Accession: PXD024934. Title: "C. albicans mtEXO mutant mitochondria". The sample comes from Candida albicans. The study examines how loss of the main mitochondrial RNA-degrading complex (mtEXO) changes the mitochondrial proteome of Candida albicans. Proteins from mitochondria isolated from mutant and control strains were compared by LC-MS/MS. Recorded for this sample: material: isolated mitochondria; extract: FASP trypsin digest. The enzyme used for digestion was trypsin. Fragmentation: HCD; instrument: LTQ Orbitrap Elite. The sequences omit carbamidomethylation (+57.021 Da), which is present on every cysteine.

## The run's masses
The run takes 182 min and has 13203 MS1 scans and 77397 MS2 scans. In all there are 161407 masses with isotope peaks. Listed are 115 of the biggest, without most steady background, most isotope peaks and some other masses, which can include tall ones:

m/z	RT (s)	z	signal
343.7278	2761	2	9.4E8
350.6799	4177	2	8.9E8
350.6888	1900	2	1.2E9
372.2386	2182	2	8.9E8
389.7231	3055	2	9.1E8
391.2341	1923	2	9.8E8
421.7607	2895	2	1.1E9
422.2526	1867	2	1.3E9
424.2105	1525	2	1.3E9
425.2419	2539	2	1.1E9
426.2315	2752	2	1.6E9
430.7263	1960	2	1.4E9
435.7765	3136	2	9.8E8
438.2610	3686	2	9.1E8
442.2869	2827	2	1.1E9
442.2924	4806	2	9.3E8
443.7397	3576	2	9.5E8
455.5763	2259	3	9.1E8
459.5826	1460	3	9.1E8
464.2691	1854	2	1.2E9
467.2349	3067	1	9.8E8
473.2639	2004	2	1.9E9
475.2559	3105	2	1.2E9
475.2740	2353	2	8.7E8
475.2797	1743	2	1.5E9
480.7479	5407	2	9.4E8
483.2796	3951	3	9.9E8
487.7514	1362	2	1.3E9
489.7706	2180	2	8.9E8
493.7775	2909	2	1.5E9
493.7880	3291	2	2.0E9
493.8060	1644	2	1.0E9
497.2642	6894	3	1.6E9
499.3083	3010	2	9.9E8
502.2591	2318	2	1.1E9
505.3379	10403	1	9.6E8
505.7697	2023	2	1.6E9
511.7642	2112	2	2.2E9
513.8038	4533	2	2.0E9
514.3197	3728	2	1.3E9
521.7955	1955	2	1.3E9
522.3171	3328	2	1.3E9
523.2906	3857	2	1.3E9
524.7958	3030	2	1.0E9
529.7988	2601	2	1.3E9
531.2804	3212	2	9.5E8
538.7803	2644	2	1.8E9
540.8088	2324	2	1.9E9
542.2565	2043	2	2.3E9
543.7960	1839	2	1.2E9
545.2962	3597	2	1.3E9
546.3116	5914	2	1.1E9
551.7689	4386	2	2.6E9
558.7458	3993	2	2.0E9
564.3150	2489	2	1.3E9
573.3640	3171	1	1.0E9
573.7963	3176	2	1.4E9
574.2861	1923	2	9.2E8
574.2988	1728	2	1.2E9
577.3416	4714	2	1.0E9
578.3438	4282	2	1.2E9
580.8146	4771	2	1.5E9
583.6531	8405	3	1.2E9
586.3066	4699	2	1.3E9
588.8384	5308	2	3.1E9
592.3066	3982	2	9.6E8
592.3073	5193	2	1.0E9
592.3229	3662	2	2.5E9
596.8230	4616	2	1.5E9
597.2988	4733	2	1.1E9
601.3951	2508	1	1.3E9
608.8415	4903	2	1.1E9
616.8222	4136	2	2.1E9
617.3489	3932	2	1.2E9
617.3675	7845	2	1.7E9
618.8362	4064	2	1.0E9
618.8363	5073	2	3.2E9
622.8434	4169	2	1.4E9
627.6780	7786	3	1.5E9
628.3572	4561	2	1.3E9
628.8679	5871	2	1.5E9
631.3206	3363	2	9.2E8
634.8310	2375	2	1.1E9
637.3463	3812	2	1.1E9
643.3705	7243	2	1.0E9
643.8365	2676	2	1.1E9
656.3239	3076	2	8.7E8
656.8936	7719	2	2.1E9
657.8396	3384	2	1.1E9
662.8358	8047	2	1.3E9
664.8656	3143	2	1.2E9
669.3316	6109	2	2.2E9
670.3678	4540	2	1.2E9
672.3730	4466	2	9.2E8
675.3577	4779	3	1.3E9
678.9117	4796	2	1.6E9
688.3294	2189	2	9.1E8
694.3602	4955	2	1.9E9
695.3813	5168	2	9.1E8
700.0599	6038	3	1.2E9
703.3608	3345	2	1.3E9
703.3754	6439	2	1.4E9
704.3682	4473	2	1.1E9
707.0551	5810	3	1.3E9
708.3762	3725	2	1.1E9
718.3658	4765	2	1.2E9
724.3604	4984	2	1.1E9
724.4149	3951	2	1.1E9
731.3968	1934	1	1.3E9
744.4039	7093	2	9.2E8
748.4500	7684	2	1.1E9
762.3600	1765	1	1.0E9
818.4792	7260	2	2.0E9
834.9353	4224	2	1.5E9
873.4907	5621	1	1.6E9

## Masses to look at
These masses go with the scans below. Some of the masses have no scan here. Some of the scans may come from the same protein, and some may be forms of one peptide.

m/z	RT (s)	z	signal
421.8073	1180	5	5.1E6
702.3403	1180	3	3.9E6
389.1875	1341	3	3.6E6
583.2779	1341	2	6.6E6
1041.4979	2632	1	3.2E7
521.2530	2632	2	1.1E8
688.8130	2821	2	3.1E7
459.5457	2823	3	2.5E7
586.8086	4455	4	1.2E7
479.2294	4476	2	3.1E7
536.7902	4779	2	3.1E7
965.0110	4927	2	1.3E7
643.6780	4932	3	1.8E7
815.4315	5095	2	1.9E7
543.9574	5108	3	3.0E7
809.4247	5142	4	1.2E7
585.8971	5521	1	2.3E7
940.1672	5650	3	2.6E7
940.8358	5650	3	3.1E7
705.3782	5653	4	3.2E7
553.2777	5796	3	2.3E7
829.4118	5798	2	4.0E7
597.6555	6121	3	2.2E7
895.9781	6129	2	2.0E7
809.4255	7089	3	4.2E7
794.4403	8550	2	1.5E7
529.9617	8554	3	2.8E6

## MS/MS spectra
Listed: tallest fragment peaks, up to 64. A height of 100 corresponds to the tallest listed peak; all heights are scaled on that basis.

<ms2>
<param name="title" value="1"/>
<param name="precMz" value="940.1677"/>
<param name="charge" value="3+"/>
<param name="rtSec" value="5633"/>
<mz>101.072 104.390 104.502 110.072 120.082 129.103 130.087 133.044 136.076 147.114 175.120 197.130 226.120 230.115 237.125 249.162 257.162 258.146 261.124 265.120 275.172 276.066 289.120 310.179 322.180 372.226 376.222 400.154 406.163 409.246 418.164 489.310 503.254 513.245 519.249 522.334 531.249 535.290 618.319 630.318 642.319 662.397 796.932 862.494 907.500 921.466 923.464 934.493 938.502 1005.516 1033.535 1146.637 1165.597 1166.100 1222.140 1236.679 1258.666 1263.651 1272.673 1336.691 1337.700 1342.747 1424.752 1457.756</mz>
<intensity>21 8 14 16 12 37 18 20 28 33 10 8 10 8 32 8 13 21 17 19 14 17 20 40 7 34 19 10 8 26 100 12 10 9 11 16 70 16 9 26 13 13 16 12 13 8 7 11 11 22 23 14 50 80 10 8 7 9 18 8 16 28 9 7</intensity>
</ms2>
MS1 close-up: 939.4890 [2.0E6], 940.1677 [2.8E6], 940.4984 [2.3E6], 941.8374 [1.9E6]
Peak assignments: y1 (147.11), y2 (275.17), y3 (376.22), y4 (489.31), y15^2 (907.50), b8 (1005.52), b8^2 (503.25), b19^2 (1165.60), b20^2 (1222.14), b21^2 (1272.67), b22^2 (1336.69), y1-H2O (129.10), y1-NH3 (130.09), y2-H2O (257.16), y2-NH3 (258.15), b21-H2O^2 (1263.65), a2 (249.16), prec-NH3^3 (934.49), immonium Q (101.07), immonium F (120.08), immonium Y (136.08), b19^2 13C (1166.10)
Possible sequences:
1) LYQSIERDPILQTRPEQFDITQK [0.60]

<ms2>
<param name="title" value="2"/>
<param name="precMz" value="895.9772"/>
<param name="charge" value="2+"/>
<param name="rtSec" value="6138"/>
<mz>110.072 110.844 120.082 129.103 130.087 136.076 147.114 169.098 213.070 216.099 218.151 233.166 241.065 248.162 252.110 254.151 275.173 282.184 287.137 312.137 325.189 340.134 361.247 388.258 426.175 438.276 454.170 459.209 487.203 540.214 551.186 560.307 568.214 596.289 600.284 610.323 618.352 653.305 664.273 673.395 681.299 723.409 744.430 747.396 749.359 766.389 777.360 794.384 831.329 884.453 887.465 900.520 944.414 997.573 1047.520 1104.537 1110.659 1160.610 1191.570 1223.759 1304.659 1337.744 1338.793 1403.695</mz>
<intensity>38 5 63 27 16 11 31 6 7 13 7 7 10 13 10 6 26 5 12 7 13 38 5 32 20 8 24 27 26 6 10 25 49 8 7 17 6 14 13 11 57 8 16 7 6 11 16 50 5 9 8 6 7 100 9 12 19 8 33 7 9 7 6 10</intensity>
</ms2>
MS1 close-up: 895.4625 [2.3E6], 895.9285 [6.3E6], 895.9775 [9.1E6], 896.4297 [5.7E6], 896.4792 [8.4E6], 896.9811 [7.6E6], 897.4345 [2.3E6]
Peak assignments: y1 (147.11), y2 (218.15), y3 (275.17), y4 (388.26), y6 (560.31), y7 (673.40), y8 (744.43), y10 (900.52), y11 (997.57), y12 (1110.66), b4 (454.17), b5 (568.21), b6 (681.30), b7 (794.38), b10 (1047.52), b14 (1403.70), y1-H2O (129.10), y1-NH3 (130.09), b5-NH3 (551.19), b6-NH3 (664.27), b7-NH3 (777.36), a4 (426.18), a6 (653.31), a7 (766.39), prec-NH3^2 (887.47), int(NH) (252.11), int(PGV) (254.15), int(PGVA) (325.19), int(NLLP) (438.28), immonium H (110.07)
Possible sequences:
1) DSNHNLLPGVAIGDIGAK [0.99]

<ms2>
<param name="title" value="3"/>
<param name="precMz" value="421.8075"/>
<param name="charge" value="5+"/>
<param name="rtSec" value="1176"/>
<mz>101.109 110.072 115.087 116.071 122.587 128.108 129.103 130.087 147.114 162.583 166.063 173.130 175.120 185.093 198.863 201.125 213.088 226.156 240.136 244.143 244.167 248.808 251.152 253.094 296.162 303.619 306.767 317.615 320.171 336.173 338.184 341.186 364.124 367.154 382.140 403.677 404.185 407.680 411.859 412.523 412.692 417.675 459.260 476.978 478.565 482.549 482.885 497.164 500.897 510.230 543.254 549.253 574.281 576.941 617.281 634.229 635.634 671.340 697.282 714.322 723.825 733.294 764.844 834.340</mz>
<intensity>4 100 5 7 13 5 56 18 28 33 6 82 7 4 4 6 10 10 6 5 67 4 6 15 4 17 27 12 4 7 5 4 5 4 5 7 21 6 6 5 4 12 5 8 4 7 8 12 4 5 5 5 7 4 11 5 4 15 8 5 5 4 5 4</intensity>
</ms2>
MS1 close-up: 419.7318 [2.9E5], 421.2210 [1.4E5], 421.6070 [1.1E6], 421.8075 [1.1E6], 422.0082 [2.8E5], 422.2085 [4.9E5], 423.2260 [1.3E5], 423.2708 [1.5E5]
Peak assignments: y1 (147.11), y2 (244.17), y2^2 (122.59), y4 (459.26), y5 (574.28), y6 (671.34), y6^2 (336.17), b2 (201.13), b3 (338.18), b6 (697.28), b7 (834.34), b7^2 (417.68), b12^3 (478.57), b14^3 (549.25), y1-H2O (129.10), y1-NH3 (130.09), y2-H2O (226.16), y3-NH3 (341.19), b3-H2O (320.17), a2 (173.13), int(DP-CO) (185.09), int(DP) (213.09), int(IH) (251.15), int(HD) (253.09), int(HDE-H2O) (364.12), int(HDE) (382.14), int(HDED) (497.16), immonium K (101.11), immonium H (110.07)
Possible sequences:
1) SIHDEDHVEKKDPDTNPK isolated at M+1 [0.99]

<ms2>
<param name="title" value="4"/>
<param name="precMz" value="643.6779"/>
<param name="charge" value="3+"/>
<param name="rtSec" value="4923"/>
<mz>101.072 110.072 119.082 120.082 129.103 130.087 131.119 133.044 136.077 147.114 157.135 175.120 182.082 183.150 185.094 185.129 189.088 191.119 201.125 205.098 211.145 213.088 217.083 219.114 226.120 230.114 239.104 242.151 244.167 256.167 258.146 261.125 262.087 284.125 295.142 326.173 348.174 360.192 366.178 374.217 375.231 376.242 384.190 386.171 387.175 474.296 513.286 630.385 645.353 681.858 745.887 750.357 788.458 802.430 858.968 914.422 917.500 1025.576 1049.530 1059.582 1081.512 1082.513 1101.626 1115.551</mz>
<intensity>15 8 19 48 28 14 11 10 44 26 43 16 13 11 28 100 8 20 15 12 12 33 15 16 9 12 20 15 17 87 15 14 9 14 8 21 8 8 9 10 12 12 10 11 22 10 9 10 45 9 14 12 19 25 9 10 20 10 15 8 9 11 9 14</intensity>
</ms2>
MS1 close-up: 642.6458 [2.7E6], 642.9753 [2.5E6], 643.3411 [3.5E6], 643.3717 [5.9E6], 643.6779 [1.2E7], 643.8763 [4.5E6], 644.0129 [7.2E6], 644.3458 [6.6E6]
Peak assignments: y1 (147.11), y11^2 (681.86), y12^2 (745.89), y13^2 (802.43), y14^2 (858.97), b2 (213.09), b3 (326.17), y1-H2O (129.10), y1-NH3 (130.09), y2-NH3 (258.15), a2 (185.09), immonium Q (101.07), immonium F (120.08)
Possible sequences:
1) DPILQTRPEQFDITQK [0.90]
Probable co-eluting peptide: IAALESAGVVVEK [z=2] - b2 (185.13), b3 (256.17), y4 (474.30), y6 (630.39), y8 (788.46), y9 (917.50), y11 (1101.63)

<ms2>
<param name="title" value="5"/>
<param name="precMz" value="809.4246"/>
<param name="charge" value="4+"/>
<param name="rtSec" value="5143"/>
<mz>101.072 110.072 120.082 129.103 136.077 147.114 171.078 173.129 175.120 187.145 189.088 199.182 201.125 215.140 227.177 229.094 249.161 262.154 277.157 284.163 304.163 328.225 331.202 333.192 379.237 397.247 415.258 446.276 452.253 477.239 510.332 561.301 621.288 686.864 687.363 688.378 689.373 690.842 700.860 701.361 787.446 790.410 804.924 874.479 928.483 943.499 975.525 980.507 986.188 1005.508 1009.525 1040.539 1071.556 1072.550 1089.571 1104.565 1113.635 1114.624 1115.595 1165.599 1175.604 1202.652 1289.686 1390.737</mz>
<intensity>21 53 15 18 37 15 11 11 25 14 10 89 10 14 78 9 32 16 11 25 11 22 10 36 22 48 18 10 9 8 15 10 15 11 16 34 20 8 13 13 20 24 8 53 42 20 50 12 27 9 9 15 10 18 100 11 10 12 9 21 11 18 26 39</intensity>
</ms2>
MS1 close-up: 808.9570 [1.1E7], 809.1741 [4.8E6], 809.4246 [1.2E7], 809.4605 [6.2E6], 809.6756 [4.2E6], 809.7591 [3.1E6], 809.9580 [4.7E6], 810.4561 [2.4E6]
Peak assignments: y1 (175.12), y2 (304.16), y4 (561.30), y5 (689.37), y6 (790.41), y7^2 (452.25), y9 (1165.60), y16^2 (1009.53), y23^3 (943.50), y24^3 (986.19), y25^3 (1040.54), b2 (277.16), b8 (1005.51), a2 (249.16), immonium Q (101.07), immonium F (120.08), immonium Y (136.08)
Possible sequences:
1) LYQSIERDPILQTRPEQFDITQKEER isolated at M+2 [0.90]

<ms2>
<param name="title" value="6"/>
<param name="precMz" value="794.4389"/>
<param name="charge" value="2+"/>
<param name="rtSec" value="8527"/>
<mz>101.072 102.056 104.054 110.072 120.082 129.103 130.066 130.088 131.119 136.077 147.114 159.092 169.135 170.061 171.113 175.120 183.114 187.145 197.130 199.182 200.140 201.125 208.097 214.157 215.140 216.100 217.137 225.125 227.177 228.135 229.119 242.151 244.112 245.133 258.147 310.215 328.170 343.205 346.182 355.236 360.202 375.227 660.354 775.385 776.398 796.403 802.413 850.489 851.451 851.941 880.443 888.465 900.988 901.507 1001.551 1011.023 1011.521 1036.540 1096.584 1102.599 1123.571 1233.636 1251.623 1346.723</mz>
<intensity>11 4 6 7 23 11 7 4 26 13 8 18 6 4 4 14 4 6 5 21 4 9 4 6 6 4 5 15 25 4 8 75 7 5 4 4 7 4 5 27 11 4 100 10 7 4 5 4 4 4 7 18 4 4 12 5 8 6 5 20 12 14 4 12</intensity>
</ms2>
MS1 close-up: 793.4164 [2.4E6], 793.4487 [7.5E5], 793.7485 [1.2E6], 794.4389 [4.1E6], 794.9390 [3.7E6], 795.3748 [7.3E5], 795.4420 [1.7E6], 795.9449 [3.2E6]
Peak assignments: y1 (175.12), y6 (660.35), y7 (775.39), y8 (888.47), y9 (1001.55), y10 (1102.60), y11 (1233.64), y12 (1346.72), b2 (242.15), b3 (355.24), b2-NH3 (225.13), a2 (214.16), int(GI) (171.11), int(TI-CO) (187.15), int(TI-H2O) (197.13), int(II-CO) (199.18), int(ID-CO) (201.13), int(TI) (215.14), int(LM-CO) (217.14), int(II) (227.18), int(ID) (229.12), int(LM) (245.13), int(LMT-H2O) (328.17), int(LMT) (346.18), immonium Q (101.07), immonium M (104.05)
Possible sequences:
1) LQLMTIIDPSMGIR [0.99]

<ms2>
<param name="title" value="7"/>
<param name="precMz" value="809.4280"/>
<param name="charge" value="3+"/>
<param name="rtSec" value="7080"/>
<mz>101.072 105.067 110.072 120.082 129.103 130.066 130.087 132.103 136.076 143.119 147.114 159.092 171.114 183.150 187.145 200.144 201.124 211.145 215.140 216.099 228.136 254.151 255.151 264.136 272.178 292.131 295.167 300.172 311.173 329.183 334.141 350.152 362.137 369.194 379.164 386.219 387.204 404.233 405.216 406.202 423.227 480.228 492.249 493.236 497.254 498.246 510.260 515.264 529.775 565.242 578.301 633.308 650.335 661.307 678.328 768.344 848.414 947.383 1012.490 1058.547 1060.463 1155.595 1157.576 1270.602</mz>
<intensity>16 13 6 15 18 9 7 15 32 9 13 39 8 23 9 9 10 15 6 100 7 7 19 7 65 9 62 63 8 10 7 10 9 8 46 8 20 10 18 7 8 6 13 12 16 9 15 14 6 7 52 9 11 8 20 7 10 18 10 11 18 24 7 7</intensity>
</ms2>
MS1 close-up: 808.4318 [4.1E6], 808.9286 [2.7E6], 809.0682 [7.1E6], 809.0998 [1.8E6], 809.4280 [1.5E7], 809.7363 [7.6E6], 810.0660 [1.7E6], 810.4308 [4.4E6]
Peak assignments: no ion series assigned
Possible sequences: no peptide assigned

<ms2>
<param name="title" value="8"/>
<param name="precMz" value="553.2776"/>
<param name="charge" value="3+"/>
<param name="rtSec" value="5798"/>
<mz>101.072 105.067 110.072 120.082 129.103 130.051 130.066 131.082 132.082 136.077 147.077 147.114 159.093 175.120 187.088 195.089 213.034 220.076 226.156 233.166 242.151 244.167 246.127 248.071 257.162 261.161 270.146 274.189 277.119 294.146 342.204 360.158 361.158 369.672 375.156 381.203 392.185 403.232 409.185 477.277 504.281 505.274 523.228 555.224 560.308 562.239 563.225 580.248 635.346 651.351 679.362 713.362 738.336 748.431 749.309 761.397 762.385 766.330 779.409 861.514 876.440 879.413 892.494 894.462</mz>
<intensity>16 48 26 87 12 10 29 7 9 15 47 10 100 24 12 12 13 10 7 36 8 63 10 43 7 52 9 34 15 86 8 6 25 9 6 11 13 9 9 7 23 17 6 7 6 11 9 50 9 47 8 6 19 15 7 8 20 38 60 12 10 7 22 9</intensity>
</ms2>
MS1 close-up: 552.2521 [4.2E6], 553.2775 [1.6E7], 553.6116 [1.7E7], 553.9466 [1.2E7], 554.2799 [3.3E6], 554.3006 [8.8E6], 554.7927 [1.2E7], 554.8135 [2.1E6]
Peak assignments: y1 (175.12), y2 (274.19), y3 (403.23), y4 (504.28), y5 (651.35), y6 (779.41), y7 (892.49), b2 (195.09), b4 (409.19), b5 (523.23), b6 (580.25), b7 (766.33), b8 (879.41), y2-NH3 (257.16), y6-H2O (761.40), y6-NH3 (762.39), y6-H2O^2 (381.20), b6-H2O (562.24), b6-NH3 (563.23), b7-NH3 (749.31), b7-NH3^2 (375.16), a7 (738.34), int(IQ) (242.15), immonium Q (101.07), immonium H (110.07), immonium F (120.08), immonium W (159.09)
Possible sequences:
1) HGVDNGWIQFTEVR [0.99]

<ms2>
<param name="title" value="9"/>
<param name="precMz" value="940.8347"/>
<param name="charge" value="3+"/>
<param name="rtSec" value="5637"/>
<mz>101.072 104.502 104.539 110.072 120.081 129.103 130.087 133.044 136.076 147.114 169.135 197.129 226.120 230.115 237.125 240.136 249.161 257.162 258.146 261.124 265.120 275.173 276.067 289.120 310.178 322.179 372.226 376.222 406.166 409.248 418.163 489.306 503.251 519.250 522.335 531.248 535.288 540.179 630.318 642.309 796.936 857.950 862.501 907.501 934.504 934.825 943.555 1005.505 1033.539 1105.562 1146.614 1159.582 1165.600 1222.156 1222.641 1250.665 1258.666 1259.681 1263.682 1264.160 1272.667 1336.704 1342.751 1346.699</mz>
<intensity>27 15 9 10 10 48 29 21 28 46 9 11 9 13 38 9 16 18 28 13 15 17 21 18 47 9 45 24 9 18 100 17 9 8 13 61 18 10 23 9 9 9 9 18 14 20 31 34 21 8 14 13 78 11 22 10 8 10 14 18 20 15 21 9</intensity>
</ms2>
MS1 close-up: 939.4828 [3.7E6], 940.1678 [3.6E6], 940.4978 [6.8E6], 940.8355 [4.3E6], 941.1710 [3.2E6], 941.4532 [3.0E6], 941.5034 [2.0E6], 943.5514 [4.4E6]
Peak assignments: y1 (147.11), y2 (275.17), y3 (376.22), y4 (489.31), y9 (1105.56), y15^2 (907.50), b8 (1005.51), b19^2 (1165.60), b21^2 (1272.67), b22^2 (1336.70), y1-H2O (129.10), y1-NH3 (130.09), y2-H2O (257.16), y2-NH3 (258.15), b21-NH3^2 (1264.16), a2 (249.16), immonium Q (101.07), immonium F (120.08), immonium Y (136.08)
Possible sequences:
1) LYQSIERDPILQTRPEQFDITQK isolated at M+2 [0.90]

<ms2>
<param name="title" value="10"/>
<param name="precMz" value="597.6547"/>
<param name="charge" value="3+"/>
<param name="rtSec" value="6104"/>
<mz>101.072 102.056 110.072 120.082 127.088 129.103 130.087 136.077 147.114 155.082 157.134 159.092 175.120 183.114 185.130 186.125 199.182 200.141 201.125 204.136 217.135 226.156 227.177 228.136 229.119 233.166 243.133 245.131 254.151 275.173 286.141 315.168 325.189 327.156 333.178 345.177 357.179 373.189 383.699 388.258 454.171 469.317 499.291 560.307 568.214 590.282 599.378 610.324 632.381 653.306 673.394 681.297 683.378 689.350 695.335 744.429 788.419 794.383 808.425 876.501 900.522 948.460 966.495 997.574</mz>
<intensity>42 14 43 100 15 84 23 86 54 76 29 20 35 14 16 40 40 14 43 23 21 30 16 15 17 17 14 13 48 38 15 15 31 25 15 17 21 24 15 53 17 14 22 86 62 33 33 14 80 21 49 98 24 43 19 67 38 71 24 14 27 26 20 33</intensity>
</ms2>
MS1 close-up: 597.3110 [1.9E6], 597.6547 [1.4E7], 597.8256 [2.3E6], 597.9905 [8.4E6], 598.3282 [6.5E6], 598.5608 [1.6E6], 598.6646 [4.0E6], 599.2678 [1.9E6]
Same neutral mass as scan 2, at another charge. Shared peaks include scan 2's y1, y3, y4, y6, y7, y8, y10 and y11.
Peak assignments: y1 (147.11), y3 (275.17), y4 (388.26), y6 (560.31), y7 (673.39), y8 (744.43), y10 (900.52), y11 (997.57), y11^2 (499.29), b4 (454.17), b5 (568.21), b6 (681.30), b7 (794.38), b9 (948.46), y1-H2O (129.10), y1-NH3 (130.09), y2-H2O (200.14), y2-NH3 (201.13), a6 (653.31), int(GVA) (228.14), int(PGV) (254.15), int(IGD) (286.14), int(PGVA) (325.19), int(AIGD) (357.18), immonium H (110.07)
Possible sequences:
1) DSNHNLLPGVAIGDIGAK [0.99]

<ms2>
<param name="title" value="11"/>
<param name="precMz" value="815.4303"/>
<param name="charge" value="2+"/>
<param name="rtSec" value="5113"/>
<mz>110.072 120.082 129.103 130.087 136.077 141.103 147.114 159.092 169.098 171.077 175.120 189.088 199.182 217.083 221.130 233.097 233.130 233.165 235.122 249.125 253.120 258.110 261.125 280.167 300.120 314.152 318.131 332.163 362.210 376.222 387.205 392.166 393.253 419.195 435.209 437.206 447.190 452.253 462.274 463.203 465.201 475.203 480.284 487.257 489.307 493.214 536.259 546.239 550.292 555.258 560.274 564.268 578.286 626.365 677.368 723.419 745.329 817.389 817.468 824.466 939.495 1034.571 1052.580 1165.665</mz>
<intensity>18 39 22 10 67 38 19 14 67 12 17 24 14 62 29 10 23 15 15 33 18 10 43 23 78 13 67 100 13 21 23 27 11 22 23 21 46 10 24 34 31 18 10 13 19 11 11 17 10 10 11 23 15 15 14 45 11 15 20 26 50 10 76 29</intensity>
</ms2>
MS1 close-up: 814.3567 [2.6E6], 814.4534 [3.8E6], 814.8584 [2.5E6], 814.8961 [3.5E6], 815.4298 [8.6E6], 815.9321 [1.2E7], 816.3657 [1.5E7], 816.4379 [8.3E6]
Peak assignments: y1 (147.11), y4 (376.22), y5 (489.31), y6 (626.37), y7 (723.42), y7^2 (362.21), y8 (824.47), y9 (939.50), y10 (1052.58), y11 (1165.67), b2 (217.08), b3 (318.13), b4 (465.20), b5 (578.29), y1-H2O (129.10), y1-NH3 (130.09), y10-H2O (1034.57), b3-H2O (300.12), b4-H2O (447.19), b5-H2O (560.27), a2 (189.09), a4 (437.21), a5 (550.29), int(TF-CO) (221.13), int(PH) (235.12), int(TF) (249.13), immonium H (110.07), immonium F (120.08)
Possible sequences:
1) TDTFIIDTPHIGATK [0.99]

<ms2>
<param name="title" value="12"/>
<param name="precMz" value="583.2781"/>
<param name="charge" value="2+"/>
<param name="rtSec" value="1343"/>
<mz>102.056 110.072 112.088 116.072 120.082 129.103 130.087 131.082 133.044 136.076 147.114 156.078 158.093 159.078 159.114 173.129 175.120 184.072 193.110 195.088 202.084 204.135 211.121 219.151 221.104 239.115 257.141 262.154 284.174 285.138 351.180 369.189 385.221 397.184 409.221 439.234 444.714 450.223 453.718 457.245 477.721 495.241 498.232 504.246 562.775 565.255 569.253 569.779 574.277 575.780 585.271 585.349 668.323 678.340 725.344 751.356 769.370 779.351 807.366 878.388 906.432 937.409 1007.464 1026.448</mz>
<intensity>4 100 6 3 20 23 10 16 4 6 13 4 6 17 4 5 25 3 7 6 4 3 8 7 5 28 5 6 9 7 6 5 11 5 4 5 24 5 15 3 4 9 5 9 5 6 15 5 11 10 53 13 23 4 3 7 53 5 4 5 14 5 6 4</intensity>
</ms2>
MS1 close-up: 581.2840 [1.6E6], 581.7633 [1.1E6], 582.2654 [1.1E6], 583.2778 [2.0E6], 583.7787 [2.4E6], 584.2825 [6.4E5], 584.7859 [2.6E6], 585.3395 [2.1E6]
Peak assignments: y1 (175.12), y3 (409.22), y4 (569.25), y5 (668.32), y6 (769.37), y7 (906.43), y7^2 (453.72), y8 (1007.46), y8^2 (504.25), b2 (159.08), b4 (397.18), b5 (498.23), y1-NH3 (158.09), y6-H2O (751.36), y7-H2O^2 (444.71), y8-H2O^2 (495.24), a2 (131.08), a4 (369.19), prec-H2O^2 (574.28), int(TH-CO) (211.12), int(TH-H2O) (221.10), int(TH) (239.12), int(THTV) (439.23), immonium H (110.07), immonium R-NH3 (112.09), immonium C(cam) (133.04), immonium Y (136.08)
Possible sequences:
1) SATHTVCYAR [0.99]

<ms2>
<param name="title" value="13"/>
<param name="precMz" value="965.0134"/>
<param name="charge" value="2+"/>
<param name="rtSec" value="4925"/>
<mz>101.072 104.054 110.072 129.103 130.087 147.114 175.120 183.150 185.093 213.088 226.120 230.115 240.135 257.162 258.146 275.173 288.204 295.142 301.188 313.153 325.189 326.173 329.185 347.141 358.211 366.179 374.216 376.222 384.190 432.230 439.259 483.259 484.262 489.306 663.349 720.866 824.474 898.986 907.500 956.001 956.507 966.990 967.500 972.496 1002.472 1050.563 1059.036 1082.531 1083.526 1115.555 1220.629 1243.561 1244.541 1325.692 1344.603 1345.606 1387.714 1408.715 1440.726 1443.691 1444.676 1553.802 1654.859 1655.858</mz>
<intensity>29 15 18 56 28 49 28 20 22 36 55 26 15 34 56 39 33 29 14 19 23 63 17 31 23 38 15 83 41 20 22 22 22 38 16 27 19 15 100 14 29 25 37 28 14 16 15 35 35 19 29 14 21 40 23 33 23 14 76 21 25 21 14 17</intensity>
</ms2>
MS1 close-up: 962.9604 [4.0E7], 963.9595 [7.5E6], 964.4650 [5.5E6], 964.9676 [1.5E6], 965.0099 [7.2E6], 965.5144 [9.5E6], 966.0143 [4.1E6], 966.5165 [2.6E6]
The same neutral mass as scan 4, at another charge and at about the same time. The peaks in common include that scan's b2, b3 and y1.
Peak assignments: y1 (147.11), y2 (275.17), y3 (376.22), y4 (489.31), y15^2 (907.50), b2 (213.09), b3 (326.17), b4 (439.26), b7 (824.47), b9 (1050.56), b11 (1325.69), b11^2 (663.35), b12 (1440.73), b12^2 (720.87), b13 (1553.80), b14 (1654.86), y1-H2O (129.10), y1-NH3 (130.09), y2-H2O (257.16), y2-NH3 (258.15), y3-H2O (358.21), y15-NH3^2 (898.99), a2 (185.09), prec-H2O^2 (956.00), prec-NH3^2 (956.51), int(QT) (230.12), immonium Q (101.07), b14 13C (1655.86)
Possible sequences:
1) DPILQTRPEQFDITQK [0.99]

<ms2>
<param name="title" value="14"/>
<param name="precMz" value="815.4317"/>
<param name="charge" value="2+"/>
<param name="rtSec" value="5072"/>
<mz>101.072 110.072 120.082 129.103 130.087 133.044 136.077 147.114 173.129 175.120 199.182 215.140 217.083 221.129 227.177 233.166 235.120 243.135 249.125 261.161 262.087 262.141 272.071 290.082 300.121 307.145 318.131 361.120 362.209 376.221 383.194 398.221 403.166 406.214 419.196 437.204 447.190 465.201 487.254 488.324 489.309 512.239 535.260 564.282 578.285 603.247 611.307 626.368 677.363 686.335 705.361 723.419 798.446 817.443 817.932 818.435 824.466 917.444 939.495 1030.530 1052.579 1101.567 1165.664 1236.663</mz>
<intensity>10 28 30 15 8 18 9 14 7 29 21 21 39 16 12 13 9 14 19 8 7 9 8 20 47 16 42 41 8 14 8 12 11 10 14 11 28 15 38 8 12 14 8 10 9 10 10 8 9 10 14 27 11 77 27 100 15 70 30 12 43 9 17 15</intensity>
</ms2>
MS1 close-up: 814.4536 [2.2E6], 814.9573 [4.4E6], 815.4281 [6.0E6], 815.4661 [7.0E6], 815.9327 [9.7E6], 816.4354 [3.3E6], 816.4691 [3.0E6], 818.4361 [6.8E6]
The same precursor as scan 11. The peaks in common include that scan's y5, y6, y7, y7^2, y8, y9, y10 and y11.
Peak assignments: y1 (147.11), y4 (376.22), y5 (489.31), y6 (626.37), y7 (723.42), y7^2 (362.21), y8 (824.47), y9 (939.50), y10 (1052.58), y11 (1165.66), b2 (217.08), b3 (318.13), b4 (465.20), b5 (578.29), y1-H2O (129.10), y1-NH3 (130.09), b3-H2O (300.12), b4-H2O (447.19), a4 (437.20), immonium H (110.07), immonium F (120.08)
Possible sequences:
1) TDTFIIDTPHIGATK [0.99]

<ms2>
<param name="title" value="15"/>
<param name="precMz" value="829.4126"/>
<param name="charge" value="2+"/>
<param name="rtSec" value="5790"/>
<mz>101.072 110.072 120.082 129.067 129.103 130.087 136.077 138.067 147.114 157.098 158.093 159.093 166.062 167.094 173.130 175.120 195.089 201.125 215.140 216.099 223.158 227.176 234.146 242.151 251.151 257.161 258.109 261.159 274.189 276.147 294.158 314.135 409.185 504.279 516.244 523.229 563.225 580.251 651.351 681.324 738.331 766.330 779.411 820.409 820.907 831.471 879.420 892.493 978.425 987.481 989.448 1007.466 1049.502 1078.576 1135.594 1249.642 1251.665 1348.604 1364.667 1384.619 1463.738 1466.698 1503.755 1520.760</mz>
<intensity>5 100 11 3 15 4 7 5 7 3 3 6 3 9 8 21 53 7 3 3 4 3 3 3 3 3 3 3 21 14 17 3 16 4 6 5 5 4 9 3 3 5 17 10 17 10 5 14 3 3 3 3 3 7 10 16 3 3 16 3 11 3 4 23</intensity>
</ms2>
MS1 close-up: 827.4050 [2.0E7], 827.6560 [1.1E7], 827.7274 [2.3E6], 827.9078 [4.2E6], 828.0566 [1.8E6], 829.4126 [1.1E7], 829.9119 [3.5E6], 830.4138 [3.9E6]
The same neutral mass as scan 8, in a different charge state and at about the same time. The peaks in common include scan 8's b7, b8, y1, y2, y4, y5, y6 and y7.
Peak assignments: y1 (175.12), y2 (274.19), y4 (504.28), y5 (651.35), y6 (779.41), y7 (892.49), y8 (1078.58), y9 (1135.59), y10 (1249.64), y11 (1364.67), y12 (1463.74), y13 (1520.76), b2 (195.09), b3 (294.16), b4 (409.19), b5 (523.23), b6 (580.25), b7 (766.33), b8 (879.42), b9 (1007.47), y1-NH3 (158.09), y2-NH3 (257.16), b3-H2O (276.15), b6-NH3 (563.23), a2 (167.09), a7 (738.33), prec-H2O^2 (820.41), prec-NH3^2 (820.91), int(GV-CO) (129.10), int(GV) (157.10), int(IQ) (242.15), immonium Q (101.07), immonium H (110.07), immonium F (120.08), immonium W (159.09)
Possible sequences:
1) HGVDNGWIQFTEVR [0.99]

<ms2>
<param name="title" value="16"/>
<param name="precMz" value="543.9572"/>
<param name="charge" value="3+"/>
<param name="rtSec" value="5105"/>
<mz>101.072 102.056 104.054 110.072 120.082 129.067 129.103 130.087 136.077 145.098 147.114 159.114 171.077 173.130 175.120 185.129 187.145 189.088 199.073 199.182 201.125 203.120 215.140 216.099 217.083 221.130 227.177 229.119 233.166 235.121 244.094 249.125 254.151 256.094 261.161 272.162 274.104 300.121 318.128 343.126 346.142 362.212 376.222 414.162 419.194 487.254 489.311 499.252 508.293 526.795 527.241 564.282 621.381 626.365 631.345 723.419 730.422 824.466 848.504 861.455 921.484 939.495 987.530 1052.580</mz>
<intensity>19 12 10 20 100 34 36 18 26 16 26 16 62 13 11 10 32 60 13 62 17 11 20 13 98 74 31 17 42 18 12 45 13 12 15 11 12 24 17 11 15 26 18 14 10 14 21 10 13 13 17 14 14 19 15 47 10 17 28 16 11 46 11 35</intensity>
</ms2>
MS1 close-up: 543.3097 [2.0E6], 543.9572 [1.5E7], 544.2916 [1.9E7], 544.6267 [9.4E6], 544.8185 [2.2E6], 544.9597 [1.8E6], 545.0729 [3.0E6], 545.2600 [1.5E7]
The same neutral mass as scan 14, in a different charge state. Recurring here: scan 14's y4, y5, y6, y7, y7^2, y8, y9 and y10.
Peak assignments: y1 (147.11), y4 (376.22), y5 (489.31), y6 (626.37), y7 (723.42), y7^2 (362.21), y8 (824.47), y9 (939.50), y10 (1052.58), y10^2 (526.80), b2 (217.08), b3 (318.13), y1-H2O (129.10), y1-NH3 (130.09), y9-H2O (921.48), b2-H2O (199.07), b3-H2O (300.12), a2 (189.09), int(GA-CO) (101.07), int(GA) (129.07), int(II-CO) (199.18), int(ID-CO) (201.13), int(TF-CO) (221.13), int(II) (227.18), int(ID) (229.12), int(FI-CO) (233.17), int(PH) (235.12), int(TF) (249.13), int(FI) (261.16), immonium H (110.07), immonium F (120.08)
Possible sequences:
1) TDTFIIDTPHIGATK [0.99]

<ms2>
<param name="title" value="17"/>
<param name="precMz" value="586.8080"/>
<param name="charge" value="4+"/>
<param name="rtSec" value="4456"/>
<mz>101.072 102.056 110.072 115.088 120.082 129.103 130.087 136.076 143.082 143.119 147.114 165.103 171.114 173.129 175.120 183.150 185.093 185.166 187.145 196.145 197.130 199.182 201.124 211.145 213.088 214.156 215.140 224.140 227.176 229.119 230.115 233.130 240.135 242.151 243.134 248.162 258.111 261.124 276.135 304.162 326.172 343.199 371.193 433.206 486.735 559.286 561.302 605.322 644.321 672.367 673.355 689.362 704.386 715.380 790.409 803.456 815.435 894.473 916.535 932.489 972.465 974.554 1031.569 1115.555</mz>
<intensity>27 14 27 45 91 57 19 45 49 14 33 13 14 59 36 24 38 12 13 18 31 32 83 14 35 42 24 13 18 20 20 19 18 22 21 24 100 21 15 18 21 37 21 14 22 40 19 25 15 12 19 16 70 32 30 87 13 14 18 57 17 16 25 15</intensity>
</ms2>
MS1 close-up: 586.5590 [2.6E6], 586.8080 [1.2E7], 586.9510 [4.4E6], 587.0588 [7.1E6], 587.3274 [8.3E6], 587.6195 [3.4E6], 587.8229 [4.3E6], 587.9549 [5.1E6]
Peak assignments: y1 (175.12), y2 (304.16), y3 (433.21), y4 (561.30), y5 (689.36), y6 (790.41), y13^3 (559.29), y16^3 (673.36), b2 (213.09), b3 (326.17), a2 (185.09), immonium Q (101.07), immonium E (102.06), immonium F (120.08)
Possible sequences:
1) DPILQTRPEQFDITQKEER isolated at M+1 [0.98]

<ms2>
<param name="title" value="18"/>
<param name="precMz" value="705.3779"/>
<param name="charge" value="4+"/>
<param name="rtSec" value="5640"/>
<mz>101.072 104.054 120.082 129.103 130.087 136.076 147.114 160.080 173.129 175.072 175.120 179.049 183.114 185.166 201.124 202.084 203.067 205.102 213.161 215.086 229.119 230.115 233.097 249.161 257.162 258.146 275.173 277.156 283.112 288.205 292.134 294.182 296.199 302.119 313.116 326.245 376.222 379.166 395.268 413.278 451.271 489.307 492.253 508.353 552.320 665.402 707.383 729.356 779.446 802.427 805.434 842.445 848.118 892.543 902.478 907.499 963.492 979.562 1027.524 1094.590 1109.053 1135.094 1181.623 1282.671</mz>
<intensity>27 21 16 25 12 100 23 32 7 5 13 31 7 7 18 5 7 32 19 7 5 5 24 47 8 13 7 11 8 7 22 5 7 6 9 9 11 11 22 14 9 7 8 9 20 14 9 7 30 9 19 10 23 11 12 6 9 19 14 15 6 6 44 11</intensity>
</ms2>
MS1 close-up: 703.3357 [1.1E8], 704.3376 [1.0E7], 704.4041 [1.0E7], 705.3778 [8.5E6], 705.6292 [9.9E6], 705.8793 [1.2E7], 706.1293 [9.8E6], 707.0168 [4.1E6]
Compared with scan 13, this peptide measures about 889.47 Da heavier. Shared peaks include scan 13's y1, y2, y3, y4 and y15^2.
Peak assignments: y1 (147.11), y2 (275.17), y3 (376.22), y4 (489.31), y13^2 (802.43), y15^2 (907.50), y20^3 (805.43), y21^3 (848.12), y22^3 (902.48), b2 (277.16), b4 (492.25), y1-H2O (129.10), y1-NH3 (130.09), y2-H2O (257.16), y2-NH3 (258.15), a2 (249.16), int(YQS) (379.17), immonium Q (101.07), immonium F (120.08), immonium Y (136.08)
Possible sequences:
1) LYQSIERDPILQTRPEQFDITQK [0.90]

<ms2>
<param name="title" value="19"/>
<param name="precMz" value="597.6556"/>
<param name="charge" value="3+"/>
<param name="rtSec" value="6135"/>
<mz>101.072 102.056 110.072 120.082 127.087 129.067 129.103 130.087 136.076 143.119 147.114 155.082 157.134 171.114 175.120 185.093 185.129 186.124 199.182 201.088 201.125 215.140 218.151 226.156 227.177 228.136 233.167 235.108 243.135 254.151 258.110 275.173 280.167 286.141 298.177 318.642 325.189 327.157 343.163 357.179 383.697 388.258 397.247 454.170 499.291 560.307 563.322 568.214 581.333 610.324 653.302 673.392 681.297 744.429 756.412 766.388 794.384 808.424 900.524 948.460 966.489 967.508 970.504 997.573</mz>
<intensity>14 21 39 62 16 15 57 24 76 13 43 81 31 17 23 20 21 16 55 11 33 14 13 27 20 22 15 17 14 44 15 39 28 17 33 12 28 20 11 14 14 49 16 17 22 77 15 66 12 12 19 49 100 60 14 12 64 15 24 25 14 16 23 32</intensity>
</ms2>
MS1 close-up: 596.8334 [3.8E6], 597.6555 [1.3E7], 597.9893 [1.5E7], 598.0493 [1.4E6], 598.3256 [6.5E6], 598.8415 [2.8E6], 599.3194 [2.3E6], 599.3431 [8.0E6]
The same precursor as scan 10. The peaks in common include scan 10's y3, y4, y6, y7, y8, y10, y11 and y11^2.
Peak assignments: y1 (147.11), y2 (218.15), y3 (275.17), y4 (388.26), y6 (560.31), y7 (673.39), y8 (744.43), y10 (900.52), y11 (997.57), y11^2 (499.29), b4 (454.17), b5 (568.21), b6 (681.30), b7 (794.38), b9 (948.46), y1-H2O (129.10), y1-NH3 (130.09), y2-NH3 (201.13), a6 (653.30), a7 (766.39), int(GA-CO) (101.07), int(PG-CO) (127.09), int(GA) (129.07), int(VA-CO) (143.12), int(PG) (155.08), int(AI-CO) (157.13), int(VA) (171.11), int(AI) (185.13), int(LL-CO) (199.18), int(LL) (227.18), int(NL) (228.14), int(PGV) (254.15), int(IGD) (286.14), int(PGVA) (325.19), int(GDIG) (343.16), int(AIGD) (357.18), immonium H (110.07)
Possible sequences:
1) DSNHNLLPGVAIGDIGAK [0.99]

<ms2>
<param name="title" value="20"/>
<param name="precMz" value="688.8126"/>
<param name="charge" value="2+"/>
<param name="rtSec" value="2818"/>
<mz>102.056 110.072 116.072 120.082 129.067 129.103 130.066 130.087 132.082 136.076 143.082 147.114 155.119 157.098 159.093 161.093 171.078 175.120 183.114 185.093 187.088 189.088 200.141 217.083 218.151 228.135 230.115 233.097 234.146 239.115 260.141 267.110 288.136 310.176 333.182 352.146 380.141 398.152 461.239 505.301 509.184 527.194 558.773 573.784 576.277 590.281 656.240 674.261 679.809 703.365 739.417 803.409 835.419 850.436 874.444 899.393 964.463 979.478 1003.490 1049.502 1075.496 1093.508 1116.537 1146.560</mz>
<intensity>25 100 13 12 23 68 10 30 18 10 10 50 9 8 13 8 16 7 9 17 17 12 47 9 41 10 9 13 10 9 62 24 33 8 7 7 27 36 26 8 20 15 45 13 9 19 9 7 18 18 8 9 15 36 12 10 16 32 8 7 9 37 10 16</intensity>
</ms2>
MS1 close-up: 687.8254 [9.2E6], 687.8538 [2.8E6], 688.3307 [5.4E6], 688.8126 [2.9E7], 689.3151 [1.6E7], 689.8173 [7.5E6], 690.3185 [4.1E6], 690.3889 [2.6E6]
Peak assignments: y1 (147.11), y2 (218.15), y5 (461.24), y6 (590.28), y7 (703.37), y8 (850.44), y9 (979.48), y10 (1116.54), y10^2 (558.77), b3 (398.15), b4 (527.19), b5 (674.26), y1-H2O (129.10), y1-NH3 (130.09), y2-H2O (200.14), b3-H2O (380.14), b4-H2O (509.18), a1 (102.06), a2 (233.10), prec-H2O^2 (679.81), int(HE-CO) (239.12), int(HE) (267.11), immonium H (110.07), immonium F (120.08)
Possible sequences:
1) EMHEFLEGGEAK [0.99]
Probable co-eluting peptide: GVSEEANLNETGR [z=2] - b2 (157.10), y1 (175.12), y5 (576.28), y7 (803.41), y8 (874.44), y9 (1003.49)

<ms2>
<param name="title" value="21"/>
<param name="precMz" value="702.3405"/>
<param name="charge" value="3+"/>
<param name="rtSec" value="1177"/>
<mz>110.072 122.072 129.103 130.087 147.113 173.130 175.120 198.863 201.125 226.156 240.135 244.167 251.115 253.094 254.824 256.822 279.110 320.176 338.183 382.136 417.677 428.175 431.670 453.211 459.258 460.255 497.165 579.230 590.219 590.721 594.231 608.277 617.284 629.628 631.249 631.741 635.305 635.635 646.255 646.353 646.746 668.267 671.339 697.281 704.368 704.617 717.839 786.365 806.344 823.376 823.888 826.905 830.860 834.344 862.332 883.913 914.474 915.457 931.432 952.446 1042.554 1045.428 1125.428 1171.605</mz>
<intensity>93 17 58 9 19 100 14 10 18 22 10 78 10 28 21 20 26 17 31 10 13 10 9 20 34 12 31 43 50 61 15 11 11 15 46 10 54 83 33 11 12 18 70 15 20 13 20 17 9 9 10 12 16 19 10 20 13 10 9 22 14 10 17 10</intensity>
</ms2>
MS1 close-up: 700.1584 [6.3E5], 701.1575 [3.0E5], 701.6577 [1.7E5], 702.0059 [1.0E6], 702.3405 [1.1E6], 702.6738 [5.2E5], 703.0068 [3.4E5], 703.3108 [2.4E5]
Peak assignments: y1 (147.11), y2 (244.17), y4 (459.26), y6 (671.34), y7 (786.37), y9 (1042.55), y10 (1171.61), y12^2 (704.37), y15^2 (883.91), y16^2 (952.45), b2 (201.13), b3 (338.18), b4 (453.21), b6 (697.28), b7 (834.34), b7^2 (417.68), b14^2 (823.38), y1-H2O (129.10), y1-NH3 (130.09), y2-H2O (226.16), b3-H2O (320.18), a2 (173.13), a7 (806.34), int(HD) (253.09), int(HDE) (382.14), int(HDED) (497.17), immonium H (110.07)
Possible sequences:
1) SIHDEDHVEKKDPDTNPK isolated at M+1 [0.99]

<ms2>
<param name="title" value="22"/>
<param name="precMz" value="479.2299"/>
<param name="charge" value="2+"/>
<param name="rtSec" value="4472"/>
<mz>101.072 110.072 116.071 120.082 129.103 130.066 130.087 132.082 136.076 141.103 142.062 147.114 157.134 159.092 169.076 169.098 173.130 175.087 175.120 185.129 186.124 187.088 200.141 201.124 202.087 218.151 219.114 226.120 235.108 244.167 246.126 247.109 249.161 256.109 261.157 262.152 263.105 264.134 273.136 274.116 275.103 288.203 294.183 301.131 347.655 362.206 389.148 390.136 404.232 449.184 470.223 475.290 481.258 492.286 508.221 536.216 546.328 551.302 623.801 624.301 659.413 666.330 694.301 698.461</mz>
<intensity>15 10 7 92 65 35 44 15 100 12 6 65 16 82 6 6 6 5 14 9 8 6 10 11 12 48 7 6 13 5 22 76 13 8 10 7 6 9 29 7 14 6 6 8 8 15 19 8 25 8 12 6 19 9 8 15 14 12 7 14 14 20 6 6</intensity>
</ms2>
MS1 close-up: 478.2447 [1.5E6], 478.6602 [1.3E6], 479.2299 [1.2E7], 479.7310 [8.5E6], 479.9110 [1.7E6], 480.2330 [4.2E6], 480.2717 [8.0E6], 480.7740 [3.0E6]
Peak assignments: y1 (147.11), y2 (218.15), y3 (404.23), y4 (551.30), y5 (666.33), y1-H2O (129.10), y1-NH3 (130.09), y2-H2O (200.14), y2-NH3 (201.12), b2-NH3 (275.10), b3-H2O (389.15), b3-NH3 (390.14), b4-H2O (536.22), a1 (101.07), a2 (264.13), prec-H2O^2 (470.22), int(DF-CO) (235.11), int(DF) (263.11), int(DFW) (449.18), immonium F (120.08), immonium Y (136.08), immonium W (159.09)
Possible sequences:
1) QYDFWAK [0.99]

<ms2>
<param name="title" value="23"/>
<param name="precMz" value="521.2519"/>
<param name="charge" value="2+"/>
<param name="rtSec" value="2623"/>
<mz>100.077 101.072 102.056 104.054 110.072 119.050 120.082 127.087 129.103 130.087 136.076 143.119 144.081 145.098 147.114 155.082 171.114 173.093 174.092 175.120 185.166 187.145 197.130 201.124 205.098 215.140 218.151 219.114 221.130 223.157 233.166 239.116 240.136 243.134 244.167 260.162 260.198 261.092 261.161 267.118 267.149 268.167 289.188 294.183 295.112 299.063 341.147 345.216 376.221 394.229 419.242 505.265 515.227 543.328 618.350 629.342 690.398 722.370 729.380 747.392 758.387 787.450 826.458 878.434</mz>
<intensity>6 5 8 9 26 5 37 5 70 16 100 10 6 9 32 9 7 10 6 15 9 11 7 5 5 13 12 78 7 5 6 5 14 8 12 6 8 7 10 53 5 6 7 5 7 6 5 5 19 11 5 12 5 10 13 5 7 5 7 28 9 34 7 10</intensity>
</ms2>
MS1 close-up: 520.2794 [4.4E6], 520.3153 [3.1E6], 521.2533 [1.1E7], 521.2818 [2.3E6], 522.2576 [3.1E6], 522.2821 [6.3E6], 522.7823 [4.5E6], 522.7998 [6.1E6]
Peak assignments: y1 (147.11), y2 (218.15), y3 (289.19), y4 (376.22), y5 (505.27), y6 (618.35), y7 (747.39), y8 (878.43), b2 (295.11), y1-H2O (129.10), y1-NH3 (130.09), y2-NH3 (201.12), y7-H2O (729.38), a2 (267.12), immonium E (102.06), immonium M (104.05), immonium Y (136.08)
Possible sequences:
1) YMEIESAAK [0.99]

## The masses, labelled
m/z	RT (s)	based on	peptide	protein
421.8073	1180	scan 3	SIHDEDHVEKKDPDTNPK isolated at M+1	PXP2
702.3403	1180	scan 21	SIHDEDHVEKKDPDTNPK isolated at M+1	PXP2
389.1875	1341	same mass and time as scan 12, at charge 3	SATHTVCYAR	PXP2
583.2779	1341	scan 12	SATHTVCYAR	PXP2
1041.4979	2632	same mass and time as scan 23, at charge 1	YMEIESAAK	PXP2
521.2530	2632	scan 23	YMEIESAAK	PXP2
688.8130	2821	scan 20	EMHEFLEGGEAK	PXP2
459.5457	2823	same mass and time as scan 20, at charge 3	EMHEFLEGGEAK	PXP2
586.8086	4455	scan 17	DPILQTRPEQFDITQKEER isolated at M+1	PXP2
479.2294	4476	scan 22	QYDFWAK	PXP2
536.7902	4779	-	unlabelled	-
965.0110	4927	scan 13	DPILQTRPEQFDITQK	PXP2
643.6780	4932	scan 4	DPILQTRPEQFDITQK	PXP2
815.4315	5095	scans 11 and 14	TDTFIIDTPHIGATK	PXP2
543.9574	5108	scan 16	TDTFIIDTPHIGATK	PXP2
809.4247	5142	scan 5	LYQSIERDPILQTRPEQFDITQKEER isolated at M+2	PXP2
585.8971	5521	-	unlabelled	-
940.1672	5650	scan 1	LYQSIERDPILQTRPEQFDITQK (uncertain)	PXP2, if the peptide is right
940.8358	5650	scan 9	LYQSIERDPILQTRPEQFDITQK isolated at M+2	PXP2
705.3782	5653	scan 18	LYQSIERDPILQTRPEQFDITQK	PXP2
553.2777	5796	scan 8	HGVDNGWIQFTEVR	PXP2
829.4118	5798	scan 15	HGVDNGWIQFTEVR	PXP2
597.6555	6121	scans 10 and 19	DSNHNLLPGVAIGDIGAK	PXP2
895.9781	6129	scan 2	DSNHNLLPGVAIGDIGAK	PXP2
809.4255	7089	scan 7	unlabelled	-
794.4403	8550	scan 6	LQLMTIIDPSMGIR	PXP2
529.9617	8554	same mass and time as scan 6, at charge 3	LQLMTIIDPSMGIR	PXP2

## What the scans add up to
- Scans 2, 3, 4, 5, 6, 8, 9, 10, 11, 12, 13, 14, 15, 16, 17, 18, 19, 20, 21, 22 and 23: 13 peptides of Acyl-coenzyme A oxidase (PXP2, Q5AJD6). These scans cover residues 7-24, 55-66, 73-98, 111-119, 124-137, 157-163, 201-215, 224-233, 252-269 and 273-286 of its 724 residues. Scan 1 may belong here too.